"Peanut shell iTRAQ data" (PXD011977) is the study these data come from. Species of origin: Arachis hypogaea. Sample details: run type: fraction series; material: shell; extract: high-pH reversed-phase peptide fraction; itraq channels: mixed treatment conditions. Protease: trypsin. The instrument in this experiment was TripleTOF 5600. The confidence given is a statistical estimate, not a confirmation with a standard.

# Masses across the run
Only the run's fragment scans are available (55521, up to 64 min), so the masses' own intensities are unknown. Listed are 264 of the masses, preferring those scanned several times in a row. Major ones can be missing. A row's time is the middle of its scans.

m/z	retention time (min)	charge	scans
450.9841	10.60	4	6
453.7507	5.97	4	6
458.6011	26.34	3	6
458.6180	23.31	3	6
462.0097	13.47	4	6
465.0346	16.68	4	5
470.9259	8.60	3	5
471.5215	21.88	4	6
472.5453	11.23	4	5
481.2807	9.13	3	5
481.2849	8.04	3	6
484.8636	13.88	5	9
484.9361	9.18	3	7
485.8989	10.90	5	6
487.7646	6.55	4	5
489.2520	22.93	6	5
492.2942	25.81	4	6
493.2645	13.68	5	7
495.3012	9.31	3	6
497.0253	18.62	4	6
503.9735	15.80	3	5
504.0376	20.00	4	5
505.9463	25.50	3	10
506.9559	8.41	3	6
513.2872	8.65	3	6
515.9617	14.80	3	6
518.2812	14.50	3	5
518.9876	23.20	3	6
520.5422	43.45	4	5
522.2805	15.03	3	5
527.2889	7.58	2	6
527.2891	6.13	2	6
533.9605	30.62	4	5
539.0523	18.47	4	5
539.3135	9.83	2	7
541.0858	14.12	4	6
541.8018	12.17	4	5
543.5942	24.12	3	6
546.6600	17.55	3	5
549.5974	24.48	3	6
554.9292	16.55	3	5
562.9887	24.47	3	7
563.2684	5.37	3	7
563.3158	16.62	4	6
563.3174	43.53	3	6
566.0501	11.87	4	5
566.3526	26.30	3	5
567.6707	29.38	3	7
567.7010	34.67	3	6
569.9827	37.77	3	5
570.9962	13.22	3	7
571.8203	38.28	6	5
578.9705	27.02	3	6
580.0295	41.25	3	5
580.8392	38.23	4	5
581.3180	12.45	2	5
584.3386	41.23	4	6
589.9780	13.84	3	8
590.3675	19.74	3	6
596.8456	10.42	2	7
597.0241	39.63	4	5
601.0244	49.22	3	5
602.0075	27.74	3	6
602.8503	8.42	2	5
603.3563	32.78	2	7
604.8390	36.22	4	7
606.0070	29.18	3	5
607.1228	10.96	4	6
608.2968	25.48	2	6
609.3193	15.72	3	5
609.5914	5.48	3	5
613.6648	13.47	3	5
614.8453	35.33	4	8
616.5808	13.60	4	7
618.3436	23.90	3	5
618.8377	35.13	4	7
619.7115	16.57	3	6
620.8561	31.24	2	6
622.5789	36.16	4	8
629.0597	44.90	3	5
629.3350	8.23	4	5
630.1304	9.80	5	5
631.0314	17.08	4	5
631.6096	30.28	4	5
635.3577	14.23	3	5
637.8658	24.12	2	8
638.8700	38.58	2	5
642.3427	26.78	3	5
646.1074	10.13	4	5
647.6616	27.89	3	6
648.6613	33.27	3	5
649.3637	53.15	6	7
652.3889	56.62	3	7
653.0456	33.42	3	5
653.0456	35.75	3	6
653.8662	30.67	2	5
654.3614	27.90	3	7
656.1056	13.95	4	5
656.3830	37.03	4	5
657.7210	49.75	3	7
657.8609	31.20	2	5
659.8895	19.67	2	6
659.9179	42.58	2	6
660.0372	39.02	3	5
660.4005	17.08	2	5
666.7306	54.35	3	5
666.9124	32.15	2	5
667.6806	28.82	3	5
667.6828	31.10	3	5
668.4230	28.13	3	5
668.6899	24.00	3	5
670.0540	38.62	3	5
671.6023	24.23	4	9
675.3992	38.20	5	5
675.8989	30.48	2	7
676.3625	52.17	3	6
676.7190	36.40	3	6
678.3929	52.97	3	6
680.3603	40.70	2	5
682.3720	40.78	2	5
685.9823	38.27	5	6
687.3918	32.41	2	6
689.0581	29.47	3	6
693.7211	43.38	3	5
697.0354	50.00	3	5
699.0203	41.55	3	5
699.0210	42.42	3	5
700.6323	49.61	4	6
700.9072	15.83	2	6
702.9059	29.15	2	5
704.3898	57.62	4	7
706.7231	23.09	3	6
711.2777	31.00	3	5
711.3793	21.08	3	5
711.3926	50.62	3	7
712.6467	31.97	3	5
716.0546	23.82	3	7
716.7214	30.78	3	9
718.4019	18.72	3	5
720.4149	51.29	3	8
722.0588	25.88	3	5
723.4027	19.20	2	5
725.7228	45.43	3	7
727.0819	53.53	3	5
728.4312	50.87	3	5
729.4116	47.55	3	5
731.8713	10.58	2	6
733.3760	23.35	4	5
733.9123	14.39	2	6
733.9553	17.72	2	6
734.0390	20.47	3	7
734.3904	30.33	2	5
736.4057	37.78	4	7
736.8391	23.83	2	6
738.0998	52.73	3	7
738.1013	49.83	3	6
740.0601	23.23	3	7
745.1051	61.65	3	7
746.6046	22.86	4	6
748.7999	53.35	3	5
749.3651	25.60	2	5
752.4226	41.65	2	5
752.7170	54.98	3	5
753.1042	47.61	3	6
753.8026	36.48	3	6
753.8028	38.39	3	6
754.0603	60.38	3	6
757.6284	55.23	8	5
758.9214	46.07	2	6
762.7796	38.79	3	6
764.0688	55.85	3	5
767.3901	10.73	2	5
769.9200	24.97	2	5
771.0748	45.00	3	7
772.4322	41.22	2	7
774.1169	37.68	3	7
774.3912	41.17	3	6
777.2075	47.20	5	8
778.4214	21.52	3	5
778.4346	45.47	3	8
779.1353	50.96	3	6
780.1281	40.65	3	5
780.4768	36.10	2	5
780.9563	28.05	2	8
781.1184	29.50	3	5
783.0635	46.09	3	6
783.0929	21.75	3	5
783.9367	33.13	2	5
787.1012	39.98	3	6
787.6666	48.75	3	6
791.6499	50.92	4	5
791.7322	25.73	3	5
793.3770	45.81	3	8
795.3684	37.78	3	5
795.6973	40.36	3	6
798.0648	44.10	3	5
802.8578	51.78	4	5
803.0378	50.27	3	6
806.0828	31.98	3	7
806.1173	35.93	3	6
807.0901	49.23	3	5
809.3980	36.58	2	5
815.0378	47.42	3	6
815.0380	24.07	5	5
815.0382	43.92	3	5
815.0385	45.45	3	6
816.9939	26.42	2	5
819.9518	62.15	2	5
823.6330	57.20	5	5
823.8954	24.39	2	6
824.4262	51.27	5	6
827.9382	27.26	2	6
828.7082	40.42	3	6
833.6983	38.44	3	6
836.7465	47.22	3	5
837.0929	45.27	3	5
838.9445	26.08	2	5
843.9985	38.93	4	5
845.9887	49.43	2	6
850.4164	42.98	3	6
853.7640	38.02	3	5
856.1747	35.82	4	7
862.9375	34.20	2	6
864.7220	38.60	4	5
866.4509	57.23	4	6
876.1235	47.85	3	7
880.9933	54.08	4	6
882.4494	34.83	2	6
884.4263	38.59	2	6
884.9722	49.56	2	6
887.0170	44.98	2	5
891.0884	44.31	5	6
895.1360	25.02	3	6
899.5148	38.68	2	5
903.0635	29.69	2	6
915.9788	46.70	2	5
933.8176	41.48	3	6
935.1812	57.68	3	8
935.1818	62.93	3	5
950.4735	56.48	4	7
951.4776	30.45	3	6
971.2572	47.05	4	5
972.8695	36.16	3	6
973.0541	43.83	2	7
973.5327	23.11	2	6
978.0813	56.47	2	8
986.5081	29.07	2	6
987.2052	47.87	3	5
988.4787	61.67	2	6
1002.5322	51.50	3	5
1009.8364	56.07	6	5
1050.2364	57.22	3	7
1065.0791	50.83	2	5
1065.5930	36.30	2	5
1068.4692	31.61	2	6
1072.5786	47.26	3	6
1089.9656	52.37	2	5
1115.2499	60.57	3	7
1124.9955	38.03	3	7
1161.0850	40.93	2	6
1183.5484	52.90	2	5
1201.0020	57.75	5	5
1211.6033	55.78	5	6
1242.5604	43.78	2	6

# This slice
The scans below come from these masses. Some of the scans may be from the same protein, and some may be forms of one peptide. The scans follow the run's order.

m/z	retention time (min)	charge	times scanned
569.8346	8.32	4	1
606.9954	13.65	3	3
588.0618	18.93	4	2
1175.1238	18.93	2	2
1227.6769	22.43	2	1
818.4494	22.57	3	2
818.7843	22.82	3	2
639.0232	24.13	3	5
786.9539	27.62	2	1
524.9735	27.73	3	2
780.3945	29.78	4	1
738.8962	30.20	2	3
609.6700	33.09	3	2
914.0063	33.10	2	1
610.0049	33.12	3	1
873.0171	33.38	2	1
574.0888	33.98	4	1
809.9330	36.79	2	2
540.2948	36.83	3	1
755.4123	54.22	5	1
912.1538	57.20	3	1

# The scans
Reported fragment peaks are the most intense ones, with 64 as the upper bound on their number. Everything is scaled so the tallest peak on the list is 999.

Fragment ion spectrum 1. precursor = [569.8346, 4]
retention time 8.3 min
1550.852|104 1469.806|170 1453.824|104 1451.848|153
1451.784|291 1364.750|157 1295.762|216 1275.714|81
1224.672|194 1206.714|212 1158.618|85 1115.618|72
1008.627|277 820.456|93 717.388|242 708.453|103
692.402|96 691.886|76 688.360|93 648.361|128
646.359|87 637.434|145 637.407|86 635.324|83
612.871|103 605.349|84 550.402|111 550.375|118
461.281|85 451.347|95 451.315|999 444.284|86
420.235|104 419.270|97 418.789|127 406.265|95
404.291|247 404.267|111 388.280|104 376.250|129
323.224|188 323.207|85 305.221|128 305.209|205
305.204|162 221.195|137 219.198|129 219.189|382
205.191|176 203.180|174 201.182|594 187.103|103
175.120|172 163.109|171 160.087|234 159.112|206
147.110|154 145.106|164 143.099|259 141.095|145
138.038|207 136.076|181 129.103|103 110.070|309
Proposed peptide: (itraq8)-VK(itraq8)GDESASSVASVK(itraq8)
How sure: 0.95
Ions assigned: y1+ (451.32), y3+ (637.41), y4+ (708.45), y5++ (404.27), b2++ (418.79), b4+ (1008.63), b7+ (1295.76), b8++ (691.89), b9+ (1469.81), b11++ (820.46), b6-H2O+ (1206.71), b8-H2O+ (1364.75), b9-H2O+ (1451.78), b10-H2O+ (1550.85), internal-K(itraq8)GD (605.35)

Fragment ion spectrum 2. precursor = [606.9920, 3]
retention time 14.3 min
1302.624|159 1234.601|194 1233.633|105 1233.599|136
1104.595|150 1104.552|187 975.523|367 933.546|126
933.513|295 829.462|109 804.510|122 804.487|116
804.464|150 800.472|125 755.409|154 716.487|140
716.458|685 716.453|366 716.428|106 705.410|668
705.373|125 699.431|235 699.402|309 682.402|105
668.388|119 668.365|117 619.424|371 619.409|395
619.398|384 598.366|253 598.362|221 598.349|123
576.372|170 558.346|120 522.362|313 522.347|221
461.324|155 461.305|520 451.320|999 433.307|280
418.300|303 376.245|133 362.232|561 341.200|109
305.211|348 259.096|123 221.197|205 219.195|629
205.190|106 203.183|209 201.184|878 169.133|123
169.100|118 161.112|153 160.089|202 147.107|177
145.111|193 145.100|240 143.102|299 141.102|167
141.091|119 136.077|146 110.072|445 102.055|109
Proposed peptide: (itraq8)-LGTEVEMSGC(cam)K(itraq8)
How sure: 0.99
Ions assigned: y1+ (451.32), y3+ (668.37), y4+ (755.41), b1+ (418.30), b3+ (576.37), b4+ (705.41), b5+ (804.49), b6+ (933.51), y1-H2O+ (433.31), b3-H2O+ (558.35), Imm-E (102.06)

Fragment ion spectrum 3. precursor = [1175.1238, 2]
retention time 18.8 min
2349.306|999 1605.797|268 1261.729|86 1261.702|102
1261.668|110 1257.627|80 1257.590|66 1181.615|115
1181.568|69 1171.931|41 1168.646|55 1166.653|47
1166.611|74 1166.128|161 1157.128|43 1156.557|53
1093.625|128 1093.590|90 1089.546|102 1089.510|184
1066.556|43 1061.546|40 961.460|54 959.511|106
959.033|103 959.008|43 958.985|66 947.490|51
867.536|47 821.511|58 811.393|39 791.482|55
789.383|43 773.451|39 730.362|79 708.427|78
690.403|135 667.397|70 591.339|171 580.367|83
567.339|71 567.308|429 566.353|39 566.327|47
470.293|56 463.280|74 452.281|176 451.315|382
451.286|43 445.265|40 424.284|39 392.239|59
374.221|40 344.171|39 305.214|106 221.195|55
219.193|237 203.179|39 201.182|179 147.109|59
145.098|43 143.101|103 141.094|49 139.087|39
Proposed peptide: (itraq8)-SAQVTSSTDFAELQEK(itraq8)
How sure: 0.99
Ions assigned: y1+ (451.32), y2+ (580.37), y3+ (708.43), y4+ (821.51), y7+ (1168.65), b1+ (392.24), b2+ (463.28), b3+ (591.34), b4+ (690.40), b8+ (1066.56), b9+ (1181.62), b2-H2O+ (445.27), b5-H2O+ (773.45), p-H2O++ (1166.13), p-NH3++ (1166.61), cleaved tag (305.21)

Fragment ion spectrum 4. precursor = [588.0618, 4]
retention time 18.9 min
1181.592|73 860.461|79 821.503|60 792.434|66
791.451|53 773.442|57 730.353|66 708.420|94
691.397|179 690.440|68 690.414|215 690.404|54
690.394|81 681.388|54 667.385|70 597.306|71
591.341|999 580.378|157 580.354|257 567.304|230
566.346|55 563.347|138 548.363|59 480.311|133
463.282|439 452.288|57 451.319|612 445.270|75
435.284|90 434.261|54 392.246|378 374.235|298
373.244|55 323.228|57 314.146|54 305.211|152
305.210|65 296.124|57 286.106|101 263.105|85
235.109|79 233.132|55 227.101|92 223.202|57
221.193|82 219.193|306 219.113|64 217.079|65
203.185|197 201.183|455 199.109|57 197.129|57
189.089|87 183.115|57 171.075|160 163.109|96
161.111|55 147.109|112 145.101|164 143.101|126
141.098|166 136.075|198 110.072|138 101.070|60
Same neutral mass as scan 3, in a different charge state and at about the same time. Shared peaks include scan 3's b2+, b3+, b4+, b9+, y1+, y2+, y3+ and y4+.
Proposed peptide: (itraq8)-SAQVTSSTDFAELQEK(itraq8)
How sure: 0.90
Ions assigned: y1+ (451.32), y2+ (580.35), y3+ (708.42), y4+ (821.50), b1+ (392.25), b2+ (463.28), b3+ (591.34), b4+ (690.40), b5+ (791.45), b9+ (1181.59), y3-NH3+ (691.40), b2-H2O+ (445.27), b5-H2O+ (773.44), a2+ (435.28), a3+ (563.35), Imm-Q (101.07), cleaved tag (305.21)

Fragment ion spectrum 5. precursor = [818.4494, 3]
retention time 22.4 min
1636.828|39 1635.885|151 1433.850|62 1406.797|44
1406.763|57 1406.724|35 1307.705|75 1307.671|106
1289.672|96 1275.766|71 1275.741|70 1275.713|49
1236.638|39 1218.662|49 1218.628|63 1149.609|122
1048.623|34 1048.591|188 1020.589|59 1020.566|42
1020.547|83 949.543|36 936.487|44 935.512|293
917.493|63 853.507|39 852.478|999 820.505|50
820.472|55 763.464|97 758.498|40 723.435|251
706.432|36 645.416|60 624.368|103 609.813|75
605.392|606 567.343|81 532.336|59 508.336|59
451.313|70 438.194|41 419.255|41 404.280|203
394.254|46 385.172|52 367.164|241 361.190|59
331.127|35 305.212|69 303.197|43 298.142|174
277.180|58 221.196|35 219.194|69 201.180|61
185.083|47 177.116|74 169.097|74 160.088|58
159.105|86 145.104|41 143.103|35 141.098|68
Proposed peptide: (itraq8)-VYGVEPAESAVLNGGTPGK(itraq8)
How sure: 0.90
Ions assigned: y1+ (451.31), y2+ (508.34), y3+ (605.39), y3++ (303.20), y4+ (706.43), y5+ (763.46), y6+ (820.47), b1+ (404.28), b2+ (567.34), b3+ (624.37), b4+ (723.44), b5+ (852.48), b6+ (949.54), b7+ (1020.57), b8+ (1149.61), b9+ (1236.64), b10+ (1307.67), b11+ (1406.76), y7-NH3+ (917.49), y17-NH3++ (935.51), b9-H2O+ (1218.63), b10-H2O+ (1289.67), internal-PA (169.10), internal-PAES (385.17), cleaved tag (305.21)

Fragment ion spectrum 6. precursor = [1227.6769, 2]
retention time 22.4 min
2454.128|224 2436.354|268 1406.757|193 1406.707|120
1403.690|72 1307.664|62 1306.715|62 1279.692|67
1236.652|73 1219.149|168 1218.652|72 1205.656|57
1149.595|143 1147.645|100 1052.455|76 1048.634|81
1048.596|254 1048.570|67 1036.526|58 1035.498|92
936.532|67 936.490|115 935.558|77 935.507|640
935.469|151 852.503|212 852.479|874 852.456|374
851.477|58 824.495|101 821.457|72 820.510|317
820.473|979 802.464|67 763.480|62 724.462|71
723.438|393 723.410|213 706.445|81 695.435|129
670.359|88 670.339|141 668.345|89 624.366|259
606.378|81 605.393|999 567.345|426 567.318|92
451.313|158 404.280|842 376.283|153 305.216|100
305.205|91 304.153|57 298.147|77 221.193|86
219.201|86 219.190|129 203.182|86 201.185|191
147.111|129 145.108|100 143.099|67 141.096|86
Against scan 5, the neutral mass is about 1.01 Da heavier. The peaks in common include that scan's b8+, b9+, b10+, b11+, y1+, y3+, y4+ and y6+.
Proposed peptide: (itraq8)-VYGVEPAESAVLN(deam)GGTPGK(itraq8)
How sure: 0.98
Ions assigned: y1+ (451.31), y3+ (605.39), y4+ (706.45), y6+ (820.47), y7+ (935.51), y8+ (1048.60), y9+ (1147.65), b1+ (404.28), b2+ (567.35), b3+ (624.37), b4+ (723.44), b5+ (852.48), b8+ (1149.60), b9+ (1236.65), b10+ (1307.66), b11+ (1406.76), y6-H2O+ (802.46), a1+ (376.28), a4+ (695.44), a10+ (1279.69), p-H2O++ (1218.65), p-NH3++ (1219.15)

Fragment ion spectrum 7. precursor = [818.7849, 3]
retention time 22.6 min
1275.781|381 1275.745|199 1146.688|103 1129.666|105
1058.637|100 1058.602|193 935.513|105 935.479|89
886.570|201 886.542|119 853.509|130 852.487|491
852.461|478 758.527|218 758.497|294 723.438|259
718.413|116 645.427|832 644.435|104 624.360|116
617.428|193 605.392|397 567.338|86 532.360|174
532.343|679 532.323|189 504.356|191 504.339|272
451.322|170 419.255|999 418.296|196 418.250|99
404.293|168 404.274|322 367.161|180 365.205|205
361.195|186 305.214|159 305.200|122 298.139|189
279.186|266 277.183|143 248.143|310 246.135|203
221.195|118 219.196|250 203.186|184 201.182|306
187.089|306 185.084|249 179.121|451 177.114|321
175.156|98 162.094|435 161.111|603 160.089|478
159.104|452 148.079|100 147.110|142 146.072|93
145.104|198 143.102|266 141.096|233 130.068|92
The same neutral mass as scan 6, at another charge and at about the same time. Recurring here: scan 6's b1+, b2+, b3+, b4+, b5+, y1+, y3+ and y7+.
Proposed peptide: (itraq8)-VYGVEPAESAVLN(deam)GGTPGK(itraq8)
How sure: 0.60
Ions assigned: y1+ (451.32), y3+ (605.39), y7+ (935.51), b1+ (404.27), b2+ (567.34), b3+ (624.36), b4+ (723.44), b5+ (852.49), y9-H2O+ (1129.67), cleaved tag (305.21)

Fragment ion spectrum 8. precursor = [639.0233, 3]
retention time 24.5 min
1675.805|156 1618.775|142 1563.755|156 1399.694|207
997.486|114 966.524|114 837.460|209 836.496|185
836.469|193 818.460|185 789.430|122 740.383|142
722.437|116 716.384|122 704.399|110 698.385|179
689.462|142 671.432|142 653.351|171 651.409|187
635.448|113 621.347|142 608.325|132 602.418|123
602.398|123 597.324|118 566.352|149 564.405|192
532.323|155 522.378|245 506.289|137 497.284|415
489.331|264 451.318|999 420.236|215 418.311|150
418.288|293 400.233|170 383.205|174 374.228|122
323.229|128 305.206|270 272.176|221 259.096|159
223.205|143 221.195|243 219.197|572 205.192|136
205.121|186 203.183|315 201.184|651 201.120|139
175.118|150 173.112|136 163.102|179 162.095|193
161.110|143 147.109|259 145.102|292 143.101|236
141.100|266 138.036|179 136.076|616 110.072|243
Proposed peptide: (itraq8)-IALSM(ox)IEDAEAK(itraq8)
How sure: 0.90
Ions assigned: y1+ (451.32), y3+ (651.41), y4+ (722.44), y5+ (837.46), b2+ (489.33), b3+ (602.42), b4+ (689.46), b5+ (836.50), y11-H2O++ (740.38), b4-H2O+ (671.43), b5-H2O+ (818.46)

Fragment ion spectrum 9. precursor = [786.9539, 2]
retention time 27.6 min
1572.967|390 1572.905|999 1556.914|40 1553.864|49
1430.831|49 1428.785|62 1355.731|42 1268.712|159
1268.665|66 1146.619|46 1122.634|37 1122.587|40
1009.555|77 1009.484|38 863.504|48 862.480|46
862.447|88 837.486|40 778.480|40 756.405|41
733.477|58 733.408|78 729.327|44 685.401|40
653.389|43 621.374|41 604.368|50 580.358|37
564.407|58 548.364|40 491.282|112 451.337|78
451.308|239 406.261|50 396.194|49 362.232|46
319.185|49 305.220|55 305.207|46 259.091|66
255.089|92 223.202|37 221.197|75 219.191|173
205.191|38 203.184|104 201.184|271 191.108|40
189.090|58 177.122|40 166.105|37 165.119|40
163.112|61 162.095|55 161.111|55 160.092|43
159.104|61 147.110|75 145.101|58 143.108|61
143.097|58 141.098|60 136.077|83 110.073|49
Proposed peptide: (itraq8)-GEIEEFLK(itraq8)
How sure: 0.90
Ions assigned: y2+ (564.41), b1+ (362.23), b2+ (491.28), b3+ (604.37), b4+ (733.41), b5+ (862.45), b7+ (1122.59)

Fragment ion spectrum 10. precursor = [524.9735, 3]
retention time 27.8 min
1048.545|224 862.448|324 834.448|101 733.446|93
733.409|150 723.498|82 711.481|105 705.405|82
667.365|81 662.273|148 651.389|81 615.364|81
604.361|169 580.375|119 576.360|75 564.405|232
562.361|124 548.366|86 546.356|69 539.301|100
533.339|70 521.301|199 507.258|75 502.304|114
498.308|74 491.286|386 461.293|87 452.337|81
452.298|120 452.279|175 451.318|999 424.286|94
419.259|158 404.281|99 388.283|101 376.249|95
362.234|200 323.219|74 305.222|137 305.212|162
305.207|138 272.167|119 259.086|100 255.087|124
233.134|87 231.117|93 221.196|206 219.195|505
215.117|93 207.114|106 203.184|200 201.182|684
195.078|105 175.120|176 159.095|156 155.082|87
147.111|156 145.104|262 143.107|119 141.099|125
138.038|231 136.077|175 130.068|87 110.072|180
The same neutral mass as scan 9, at another charge and at about the same time. Shared peaks include that scan's b1+, b2+, b3+, b4+, b5+ and y2+.
Proposed peptide: (itraq8)-GEIEEFLK(itraq8)
How sure: 0.99
Ions assigned: y1+ (451.32), y2+ (564.41), y3+ (711.48), b1+ (362.23), b2+ (491.29), b3+ (604.36), b4+ (733.41), b5+ (862.45), a3+ (576.36), a5+ (834.45), cleaved tag (305.21)

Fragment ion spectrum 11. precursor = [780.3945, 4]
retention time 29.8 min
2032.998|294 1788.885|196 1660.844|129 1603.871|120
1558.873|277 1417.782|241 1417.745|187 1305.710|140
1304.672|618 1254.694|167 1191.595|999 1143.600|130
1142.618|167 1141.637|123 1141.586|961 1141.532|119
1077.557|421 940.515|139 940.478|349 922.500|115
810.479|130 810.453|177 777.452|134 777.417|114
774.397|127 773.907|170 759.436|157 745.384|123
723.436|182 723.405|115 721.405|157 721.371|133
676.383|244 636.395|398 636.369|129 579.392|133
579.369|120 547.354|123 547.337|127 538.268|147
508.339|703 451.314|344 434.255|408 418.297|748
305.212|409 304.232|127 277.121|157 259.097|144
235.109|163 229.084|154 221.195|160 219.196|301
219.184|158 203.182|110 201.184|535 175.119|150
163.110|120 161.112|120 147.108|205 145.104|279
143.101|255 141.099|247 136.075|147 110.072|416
Proposed peptide: (itraq8)-EIETYHNLLEGGQEDFESSGAGK(itraq8)
How sure: 0.99
Ions assigned: y1+ (451.31), y2+ (508.34), y3+ (579.37), y4+ (636.40), y5+ (723.44), y6+ (810.45), b1+ (434.26), b2+ (547.34), b3+ (676.38), b4+ (777.42), b5+ (940.48), b6+ (1077.56), b7+ (1191.60), b8+ (1304.67), b9+ (1417.75), b10++ (773.91), b12+ (1660.84), b13+ (1788.89), b15+ (2033.00), b5-H2O+ (922.50), Imm-H (110.07), Imm-Y (136.08), cleaved tag (305.21)

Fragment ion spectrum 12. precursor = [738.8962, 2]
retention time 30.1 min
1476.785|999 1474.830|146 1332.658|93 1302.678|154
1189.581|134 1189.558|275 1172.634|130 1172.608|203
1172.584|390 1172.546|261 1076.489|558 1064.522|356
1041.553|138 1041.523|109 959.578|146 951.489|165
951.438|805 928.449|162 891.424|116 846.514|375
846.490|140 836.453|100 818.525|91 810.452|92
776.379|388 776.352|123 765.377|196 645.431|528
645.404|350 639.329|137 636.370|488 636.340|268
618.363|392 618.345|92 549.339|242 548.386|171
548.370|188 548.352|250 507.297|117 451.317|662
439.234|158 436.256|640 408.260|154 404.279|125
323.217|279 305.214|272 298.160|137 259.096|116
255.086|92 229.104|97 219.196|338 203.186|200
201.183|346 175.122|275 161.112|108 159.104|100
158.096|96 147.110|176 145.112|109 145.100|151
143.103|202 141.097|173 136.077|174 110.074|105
Proposed peptide: (itraq8)-MLFNVETYR
How sure: 0.90
Ions assigned: y1+ (175.12), y3+ (439.23), y7+ (928.45), y8+ (1041.52), b1+ (436.26), b2+ (549.34), b4+ (810.45), b8+ (1302.68), a1+ (408.26), p+ (1476.79), Imm-Y (136.08), cleaved tag (305.21)
Further peaks fit a co-eluting peptide: (itraq8)-MAEEADLFGDSVPPK(itraq8) (3+, m/z 738.73): y1+ (451.32), b2+ (507.30), y2+ (548.37), b3+ (636.34), y3+ (645.43), b4+ (765.38), b6+ (951.44), b7+ (1064.52)

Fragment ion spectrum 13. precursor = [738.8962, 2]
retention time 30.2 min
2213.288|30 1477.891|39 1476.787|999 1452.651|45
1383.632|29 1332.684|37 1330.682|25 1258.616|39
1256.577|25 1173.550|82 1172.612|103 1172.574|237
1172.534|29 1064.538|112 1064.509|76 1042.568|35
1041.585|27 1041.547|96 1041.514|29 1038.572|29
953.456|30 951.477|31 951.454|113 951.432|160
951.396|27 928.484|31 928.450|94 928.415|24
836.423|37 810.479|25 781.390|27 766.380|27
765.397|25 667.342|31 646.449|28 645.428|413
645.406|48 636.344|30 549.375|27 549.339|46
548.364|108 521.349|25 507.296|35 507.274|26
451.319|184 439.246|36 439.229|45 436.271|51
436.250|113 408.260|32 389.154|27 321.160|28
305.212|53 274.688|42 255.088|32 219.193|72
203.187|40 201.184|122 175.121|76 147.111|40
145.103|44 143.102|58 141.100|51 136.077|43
Same precursor as scan 12 and at about the same time. Recurring here: that scan's b1+, b2+, y1+, y3+ and y7+.
Proposed peptide: (itraq8)-MLFNVETYR
How sure: 0.90
Ions assigned: y1+ (175.12), y3+ (439.23), y5+ (667.34), y6+ (781.39), y7+ (928.45), y8+ (1041.55), b1+ (436.25), b2+ (549.34), b6+ (1038.57), y2-NH3+ (321.16), a1+ (408.26), a2+ (521.35), p+ (1476.79), Imm-Y (136.08), cleaved tag (305.21)

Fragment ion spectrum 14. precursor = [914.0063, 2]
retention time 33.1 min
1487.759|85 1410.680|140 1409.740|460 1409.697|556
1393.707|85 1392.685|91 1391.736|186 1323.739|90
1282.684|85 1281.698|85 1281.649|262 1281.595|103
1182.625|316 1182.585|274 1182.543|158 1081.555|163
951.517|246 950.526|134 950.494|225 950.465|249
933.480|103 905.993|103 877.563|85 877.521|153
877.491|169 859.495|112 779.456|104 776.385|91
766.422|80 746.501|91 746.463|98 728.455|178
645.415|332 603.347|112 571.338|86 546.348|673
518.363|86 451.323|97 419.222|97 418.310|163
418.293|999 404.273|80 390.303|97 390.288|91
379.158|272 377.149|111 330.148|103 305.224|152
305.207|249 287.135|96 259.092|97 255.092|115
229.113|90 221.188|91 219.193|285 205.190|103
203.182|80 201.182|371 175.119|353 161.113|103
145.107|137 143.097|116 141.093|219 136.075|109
Proposed peptide: (itraq8)-LQVTMPSYVSLER
How sure: 0.99
Ions assigned: y1+ (175.12), y5+ (603.35), y6+ (766.42), y8+ (950.49), y9+ (1081.56), y10+ (1182.59), y11+ (1281.65), y12+ (1409.70), b1+ (418.29), b2+ (546.35), b3+ (645.42), b4+ (746.46), b5+ (877.52), b9+ (1323.74), y2-NH3+ (287.14), y8-NH3+ (933.48), y12-NH3+ (1392.69), b4-H2O+ (728.46), b5-H2O+ (859.50), b10-NH3+ (1393.71), a1+ (390.30), a2+ (518.36), internal-TMP (330.15), Imm-Y (136.08)

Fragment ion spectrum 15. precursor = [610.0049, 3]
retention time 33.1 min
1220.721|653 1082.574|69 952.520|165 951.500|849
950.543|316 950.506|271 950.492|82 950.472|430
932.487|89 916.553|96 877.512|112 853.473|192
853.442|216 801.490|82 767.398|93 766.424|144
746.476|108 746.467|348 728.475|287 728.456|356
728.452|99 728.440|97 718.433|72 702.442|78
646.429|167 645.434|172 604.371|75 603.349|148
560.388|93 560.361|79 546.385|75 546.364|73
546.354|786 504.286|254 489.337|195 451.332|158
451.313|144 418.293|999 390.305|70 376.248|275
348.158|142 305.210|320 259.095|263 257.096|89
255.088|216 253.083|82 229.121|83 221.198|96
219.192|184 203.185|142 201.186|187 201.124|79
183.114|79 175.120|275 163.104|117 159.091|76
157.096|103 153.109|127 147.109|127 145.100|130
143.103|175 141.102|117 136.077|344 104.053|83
Proposed peptide: (itraq8)-LQVTMPSYVSLER at M+1
How sure: 0.99
Ions assigned: y1+ (175.12), y4+ (504.29), y5+ (603.35), y6+ (766.42), y7+ (853.44), y8+ (950.49), b1+ (418.29), b2+ (546.35), b3+ (645.43), b4+ (746.47), b5+ (877.51), y8-H2O+ (932.49), b4-H2O+ (728.46), a1+ (390.31), internal-PSY (348.16), Imm-M (104.05), Imm-Y (136.08), y8+ iso1 (951.50)

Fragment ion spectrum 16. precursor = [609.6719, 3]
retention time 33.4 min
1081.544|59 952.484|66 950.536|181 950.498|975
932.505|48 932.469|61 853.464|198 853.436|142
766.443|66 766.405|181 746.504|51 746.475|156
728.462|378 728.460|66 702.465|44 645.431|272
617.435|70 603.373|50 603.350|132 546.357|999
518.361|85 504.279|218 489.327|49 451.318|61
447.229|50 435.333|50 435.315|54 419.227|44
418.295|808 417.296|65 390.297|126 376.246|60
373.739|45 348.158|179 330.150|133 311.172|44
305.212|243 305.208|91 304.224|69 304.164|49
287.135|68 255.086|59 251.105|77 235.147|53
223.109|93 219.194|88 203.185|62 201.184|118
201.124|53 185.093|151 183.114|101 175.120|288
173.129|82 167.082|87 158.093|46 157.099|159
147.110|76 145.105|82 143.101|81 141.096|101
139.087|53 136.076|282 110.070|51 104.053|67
Same neutral mass as scan 14, at another charge and at about the same time. Recurring here: that scan's b1+, b2+, b4+, y1+, y5+, y6+, y8+ and y9+.
Proposed peptide: (itraq8)-LQVTMPSYVSLER
How sure: 0.99
Ions assigned: y1+ (175.12), y2+ (304.16), y4+ (504.28), y5+ (603.35), y6+ (766.41), y7+ (853.44), y8+ (950.50), y9+ (1081.54), b1+ (418.30), b2+ (546.36), b3+ (645.43), b4+ (746.48), y1-NH3+ (158.09), y2-NH3+ (287.14), y8-H2O+ (932.47), b4-H2O+ (728.46), a1+ (390.30), a2+ (518.36), a3+ (617.44), internal-PS-CO (157.10), internal-PS-H2O (167.08), internal-VT-CO (173.13), internal-VT-H2O (183.11), internal-PS (185.09), internal-VT (201.12), internal-SY-CO (223.11), internal-SY (251.11), internal-TMP (330.15), internal-PSY (348.16), internal-PSYV (447.23), Imm-M (104.05), Imm-Y (136.08), cleaved tag (305.21)

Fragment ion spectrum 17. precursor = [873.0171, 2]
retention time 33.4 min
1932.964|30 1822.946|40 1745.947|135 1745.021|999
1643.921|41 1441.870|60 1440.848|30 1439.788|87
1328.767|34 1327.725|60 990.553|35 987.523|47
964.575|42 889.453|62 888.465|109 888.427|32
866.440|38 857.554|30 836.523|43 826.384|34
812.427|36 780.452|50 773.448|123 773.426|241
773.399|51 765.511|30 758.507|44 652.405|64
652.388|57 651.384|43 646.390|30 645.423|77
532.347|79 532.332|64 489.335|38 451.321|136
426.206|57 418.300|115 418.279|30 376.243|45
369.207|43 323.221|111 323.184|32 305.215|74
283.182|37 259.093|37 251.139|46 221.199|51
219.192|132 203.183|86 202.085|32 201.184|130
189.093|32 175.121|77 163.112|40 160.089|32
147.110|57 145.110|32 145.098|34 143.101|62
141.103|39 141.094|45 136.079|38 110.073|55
Proposed peptide: (itraq8)-LNILVN(deam)NVGTNIR
How sure: 0.98
Ions assigned: y1+ (175.12), y7+ (773.43), y8+ (888.47), y9+ (987.52), y12+ (1327.73), b1+ (418.30), b2+ (532.33), b3+ (645.42), b4+ (758.51), b11-H2O+ (1439.79), p+ (1745.02)

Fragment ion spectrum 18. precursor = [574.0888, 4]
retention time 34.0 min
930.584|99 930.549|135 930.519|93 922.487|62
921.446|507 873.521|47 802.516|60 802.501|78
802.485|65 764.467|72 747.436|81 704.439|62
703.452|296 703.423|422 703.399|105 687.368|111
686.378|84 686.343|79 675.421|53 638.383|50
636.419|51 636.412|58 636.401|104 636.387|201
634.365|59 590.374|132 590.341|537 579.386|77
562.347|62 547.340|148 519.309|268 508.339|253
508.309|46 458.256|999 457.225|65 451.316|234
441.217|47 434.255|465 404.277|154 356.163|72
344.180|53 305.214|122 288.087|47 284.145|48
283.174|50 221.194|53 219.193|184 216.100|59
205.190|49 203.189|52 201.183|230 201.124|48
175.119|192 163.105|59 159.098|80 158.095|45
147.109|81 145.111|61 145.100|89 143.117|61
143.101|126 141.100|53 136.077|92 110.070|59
Proposed peptide: (itraq8)-VDALVAGIGTGGTIQGAGK(itraq8)
How sure: 0.99
Ions assigned: y1+ (451.32), y2+ (508.34), y3+ (579.39), y4+ (636.40), y5+ (764.47), b1+ (404.28), b2+ (519.31), b3+ (590.34), b4+ (703.42), b5+ (802.50), b6+ (873.52), b7+ (930.55), y5-NH3+ (747.44), a3+ (562.35), internal-GTG (216.10), cleaved tag (305.21)

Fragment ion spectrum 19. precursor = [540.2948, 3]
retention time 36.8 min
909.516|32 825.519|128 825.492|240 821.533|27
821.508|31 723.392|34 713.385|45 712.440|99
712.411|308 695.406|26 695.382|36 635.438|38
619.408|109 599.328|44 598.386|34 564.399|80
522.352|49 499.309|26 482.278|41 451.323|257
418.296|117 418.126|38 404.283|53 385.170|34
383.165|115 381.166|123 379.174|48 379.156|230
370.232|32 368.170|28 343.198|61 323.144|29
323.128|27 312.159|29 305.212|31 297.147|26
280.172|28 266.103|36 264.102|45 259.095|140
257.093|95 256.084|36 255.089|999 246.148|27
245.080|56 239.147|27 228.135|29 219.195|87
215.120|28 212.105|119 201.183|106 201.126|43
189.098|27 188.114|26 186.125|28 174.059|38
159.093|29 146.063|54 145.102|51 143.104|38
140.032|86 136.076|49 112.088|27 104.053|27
Proposed peptide: (ac)-MEDIEPNLAIK(itraq8)
How sure: 0.90
Ions assigned: y1+ (451.32), y2+ (564.40), y3+ (635.44), b1+ (174.06), b3+ (418.13), a1+ (146.06), Imm-M (104.05), cleaved tag (305.21)

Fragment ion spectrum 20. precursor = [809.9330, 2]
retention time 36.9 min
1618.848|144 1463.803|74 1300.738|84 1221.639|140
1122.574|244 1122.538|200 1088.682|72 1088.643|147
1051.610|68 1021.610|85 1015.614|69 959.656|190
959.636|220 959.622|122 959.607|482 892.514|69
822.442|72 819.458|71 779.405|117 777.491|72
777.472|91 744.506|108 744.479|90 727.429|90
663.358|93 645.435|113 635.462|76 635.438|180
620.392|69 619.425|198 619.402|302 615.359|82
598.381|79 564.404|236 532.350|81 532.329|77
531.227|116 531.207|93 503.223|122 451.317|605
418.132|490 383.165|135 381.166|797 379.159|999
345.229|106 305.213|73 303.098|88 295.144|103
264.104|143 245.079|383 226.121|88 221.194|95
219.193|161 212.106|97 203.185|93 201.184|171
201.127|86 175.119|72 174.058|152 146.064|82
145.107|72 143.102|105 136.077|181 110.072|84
The same neutral mass as scan 19, at another charge and at about the same time. Shared peaks include that scan's b1+, b3+, y1+, y2+ and y3+.
Proposed peptide: (ac)-MEDIEPNLAIK(itraq8)
How sure: 0.99
Ions assigned: y1+ (451.32), y2+ (564.40), y3+ (635.44), y6+ (959.62), y7+ (1088.64), b1+ (174.06), b2+ (303.10), b3+ (418.13), b4+ (531.21), a1+ (146.06), cleaved tag (305.21)

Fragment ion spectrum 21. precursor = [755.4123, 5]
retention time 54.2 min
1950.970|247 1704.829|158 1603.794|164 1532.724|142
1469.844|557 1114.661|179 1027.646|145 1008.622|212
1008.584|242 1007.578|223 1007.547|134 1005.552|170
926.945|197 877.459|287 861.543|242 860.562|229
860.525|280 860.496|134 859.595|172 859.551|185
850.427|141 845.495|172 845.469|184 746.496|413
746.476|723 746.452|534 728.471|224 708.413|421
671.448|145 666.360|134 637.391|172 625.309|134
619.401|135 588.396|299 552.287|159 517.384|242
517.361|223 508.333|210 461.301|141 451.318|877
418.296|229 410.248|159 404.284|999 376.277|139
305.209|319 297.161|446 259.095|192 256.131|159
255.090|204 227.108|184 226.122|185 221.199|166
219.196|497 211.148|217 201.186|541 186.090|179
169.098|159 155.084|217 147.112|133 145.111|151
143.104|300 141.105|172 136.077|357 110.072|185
Proposed peptide: (itraq8)-VIATGLPASPGAAIGQIVFTADDAEAWHAEGK(itraq8) at M+1
How sure: 0.95
Ions assigned: y1+ (451.32), y2+ (508.33), y3+ (637.39), y4+ (708.41), y5+ (845.47), y11+ (1532.72), y12+ (1603.79), y13+ (1704.83), y15+ (1950.97), b1+ (404.28), b2+ (517.36), b3+ (588.40), b5+ (746.48), b6+ (859.55), b8+ (1027.65), b9+ (1114.66), b4-H2O+ (671.45), b5-H2O+ (728.47), internal-PAS (256.13), Imm-H (110.07)

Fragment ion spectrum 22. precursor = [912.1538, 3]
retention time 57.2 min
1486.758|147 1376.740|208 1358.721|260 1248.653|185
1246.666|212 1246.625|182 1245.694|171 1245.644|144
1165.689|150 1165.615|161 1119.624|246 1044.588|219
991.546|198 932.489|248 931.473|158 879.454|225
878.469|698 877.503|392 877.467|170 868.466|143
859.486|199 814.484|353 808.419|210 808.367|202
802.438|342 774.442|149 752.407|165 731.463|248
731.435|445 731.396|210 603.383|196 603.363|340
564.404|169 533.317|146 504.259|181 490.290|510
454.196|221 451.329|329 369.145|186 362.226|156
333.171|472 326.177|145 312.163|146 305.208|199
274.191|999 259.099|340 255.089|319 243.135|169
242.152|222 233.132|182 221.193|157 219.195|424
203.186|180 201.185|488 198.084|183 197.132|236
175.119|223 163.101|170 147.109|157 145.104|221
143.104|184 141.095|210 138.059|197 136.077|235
Proposed peptide: (itraq8)-GQLQM(ox)IQEQISNLEAQITDVR
How sure: 0.99
Ions assigned: y1+ (175.12), y2+ (274.19), y6+ (731.40), y7+ (802.44), y8+ (931.47), y9+ (1044.59), y11+ (1245.64), y12+ (1358.72), y13+ (1486.76), y14++ (808.42), b2+ (490.29), b3+ (603.38), b4+ (731.44), b5+ (878.47), b6+ (991.55), b7+ (1119.62), b8+ (1248.65), b9+ (1376.74)

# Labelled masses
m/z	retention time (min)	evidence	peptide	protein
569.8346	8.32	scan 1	(itraq8)-VK(itraq8)GDESASSVASVK(itraq8)	Poly [ADP-ribose] polymerase (A0A444YGG5)
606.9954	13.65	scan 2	(itraq8)-LGTEVEMSGC(cam)K(itraq8)	ATP citrate synthase (A0A445D8E6)
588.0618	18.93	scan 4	(itraq8)-SAQVTSSTDFAELQEK(itraq8)	ATP citrate synthase (A0A445D8E6)
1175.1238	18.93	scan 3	(itraq8)-SAQVTSSTDFAELQEK(itraq8)	ATP citrate synthase (A0A445D8E6)
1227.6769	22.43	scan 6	(itraq8)-VYGVEPAESAVLN(deam)GGTPGK(itraq8)	Cysteine synthase (A0A444XM16)
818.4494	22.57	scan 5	(itraq8)-VYGVEPAESAVLNGGTPGK(itraq8)	Cysteine synthase (A0A444XM16)
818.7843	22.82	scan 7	(itraq8)-VYGVEPAESAVLN(deam)GGTPGK(itraq8) (uncertain)	Cysteine synthase (A0A444XM16), if the peptide is right
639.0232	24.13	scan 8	(itraq8)-IALSM(ox)IEDAEAK(itraq8)	Cysteine synthase (A0A444XM16)
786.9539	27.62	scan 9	(itraq8)-GEIEEFLK(itraq8)	ATP citrate synthase (A0A445D8E6)
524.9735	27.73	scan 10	(itraq8)-GEIEEFLK(itraq8)	ATP citrate synthase (A0A445D8E6)
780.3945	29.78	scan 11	(itraq8)-EIETYHNLLEGGQEDFESSGAGK(itraq8)	KRT9 of Homo sapiens (or a close relative), a contaminant
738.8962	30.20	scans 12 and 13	(itraq8)-MLFNVETYR	Poly [ADP-ribose] polymerase (A0A444YGG5)
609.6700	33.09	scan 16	(itraq8)-LQVTMPSYVSLER	Cysteine synthase (A0A444XM16)
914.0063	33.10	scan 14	(itraq8)-LQVTMPSYVSLER	Cysteine synthase (A0A444XM16)
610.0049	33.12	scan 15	(itraq8)-LQVTMPSYVSLER at M+1	Cysteine synthase (A0A444XM16)
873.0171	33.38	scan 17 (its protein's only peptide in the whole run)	(itraq8)-LNILVN(deam)NVGTNIR	Tropinone reductase (A0A444ZW24) (rests on one peptide)
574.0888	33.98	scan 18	(itraq8)-VDALVAGIGTGGTIQGAGK(itraq8)	Cysteine synthase (A0A444XM16)
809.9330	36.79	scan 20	(ac)-MEDIEPNLAIK(itraq8)	Cysteine synthase (A0A444XM16)
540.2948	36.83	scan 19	(ac)-MEDIEPNLAIK(itraq8)	Cysteine synthase (A0A444XM16)
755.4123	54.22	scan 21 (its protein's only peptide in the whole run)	(itraq8)-VIATGLPASPGAAIGQIVFTADDAEAWHAEGK(itraq8) at M+1	Pyruvate, phosphate dikinase (A0A445AX60) (rests on one peptide)
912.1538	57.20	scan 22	(itraq8)-GQLQM(ox)IQEQISNLEAQITDVR	KRT9 of Homo sapiens (or a close relative), a contaminant

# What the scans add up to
- Scans 1, 12 and 13: 2 peptides of Poly [ADP-ribose] polymerase (Ahy_B06g079884, A0A444YGG5). These scans cover residues 240-253 and 663-671 of its 999 residues.
- Scans 2, 3, 4, 9 and 10: 3 peptides of ATP citrate synthase (Ahy_A05g025243, A0A445D8E6). These scans cover residues 40-55, 98-108 and 185-192 of its 432 residues.
- Scans 5, 6, 8, 14, 15, 16, 18, 19 and 20: 5 peptides of Cysteine synthase (Ahy_B09g096744, A0A444XM16). These scans cover residues 1-11, 54-65, 98-110, 178-196 and 207-225 of its 326 residues. Scan 7 may belong here too.
- Scans 11 and 22: 2 peptides of Keratin, type I cytoskeletal 9 (KRT9, P35527, Homo sapiens), a common contaminant. These scans cover residues 407-427 and 450-472 of its 623 residues.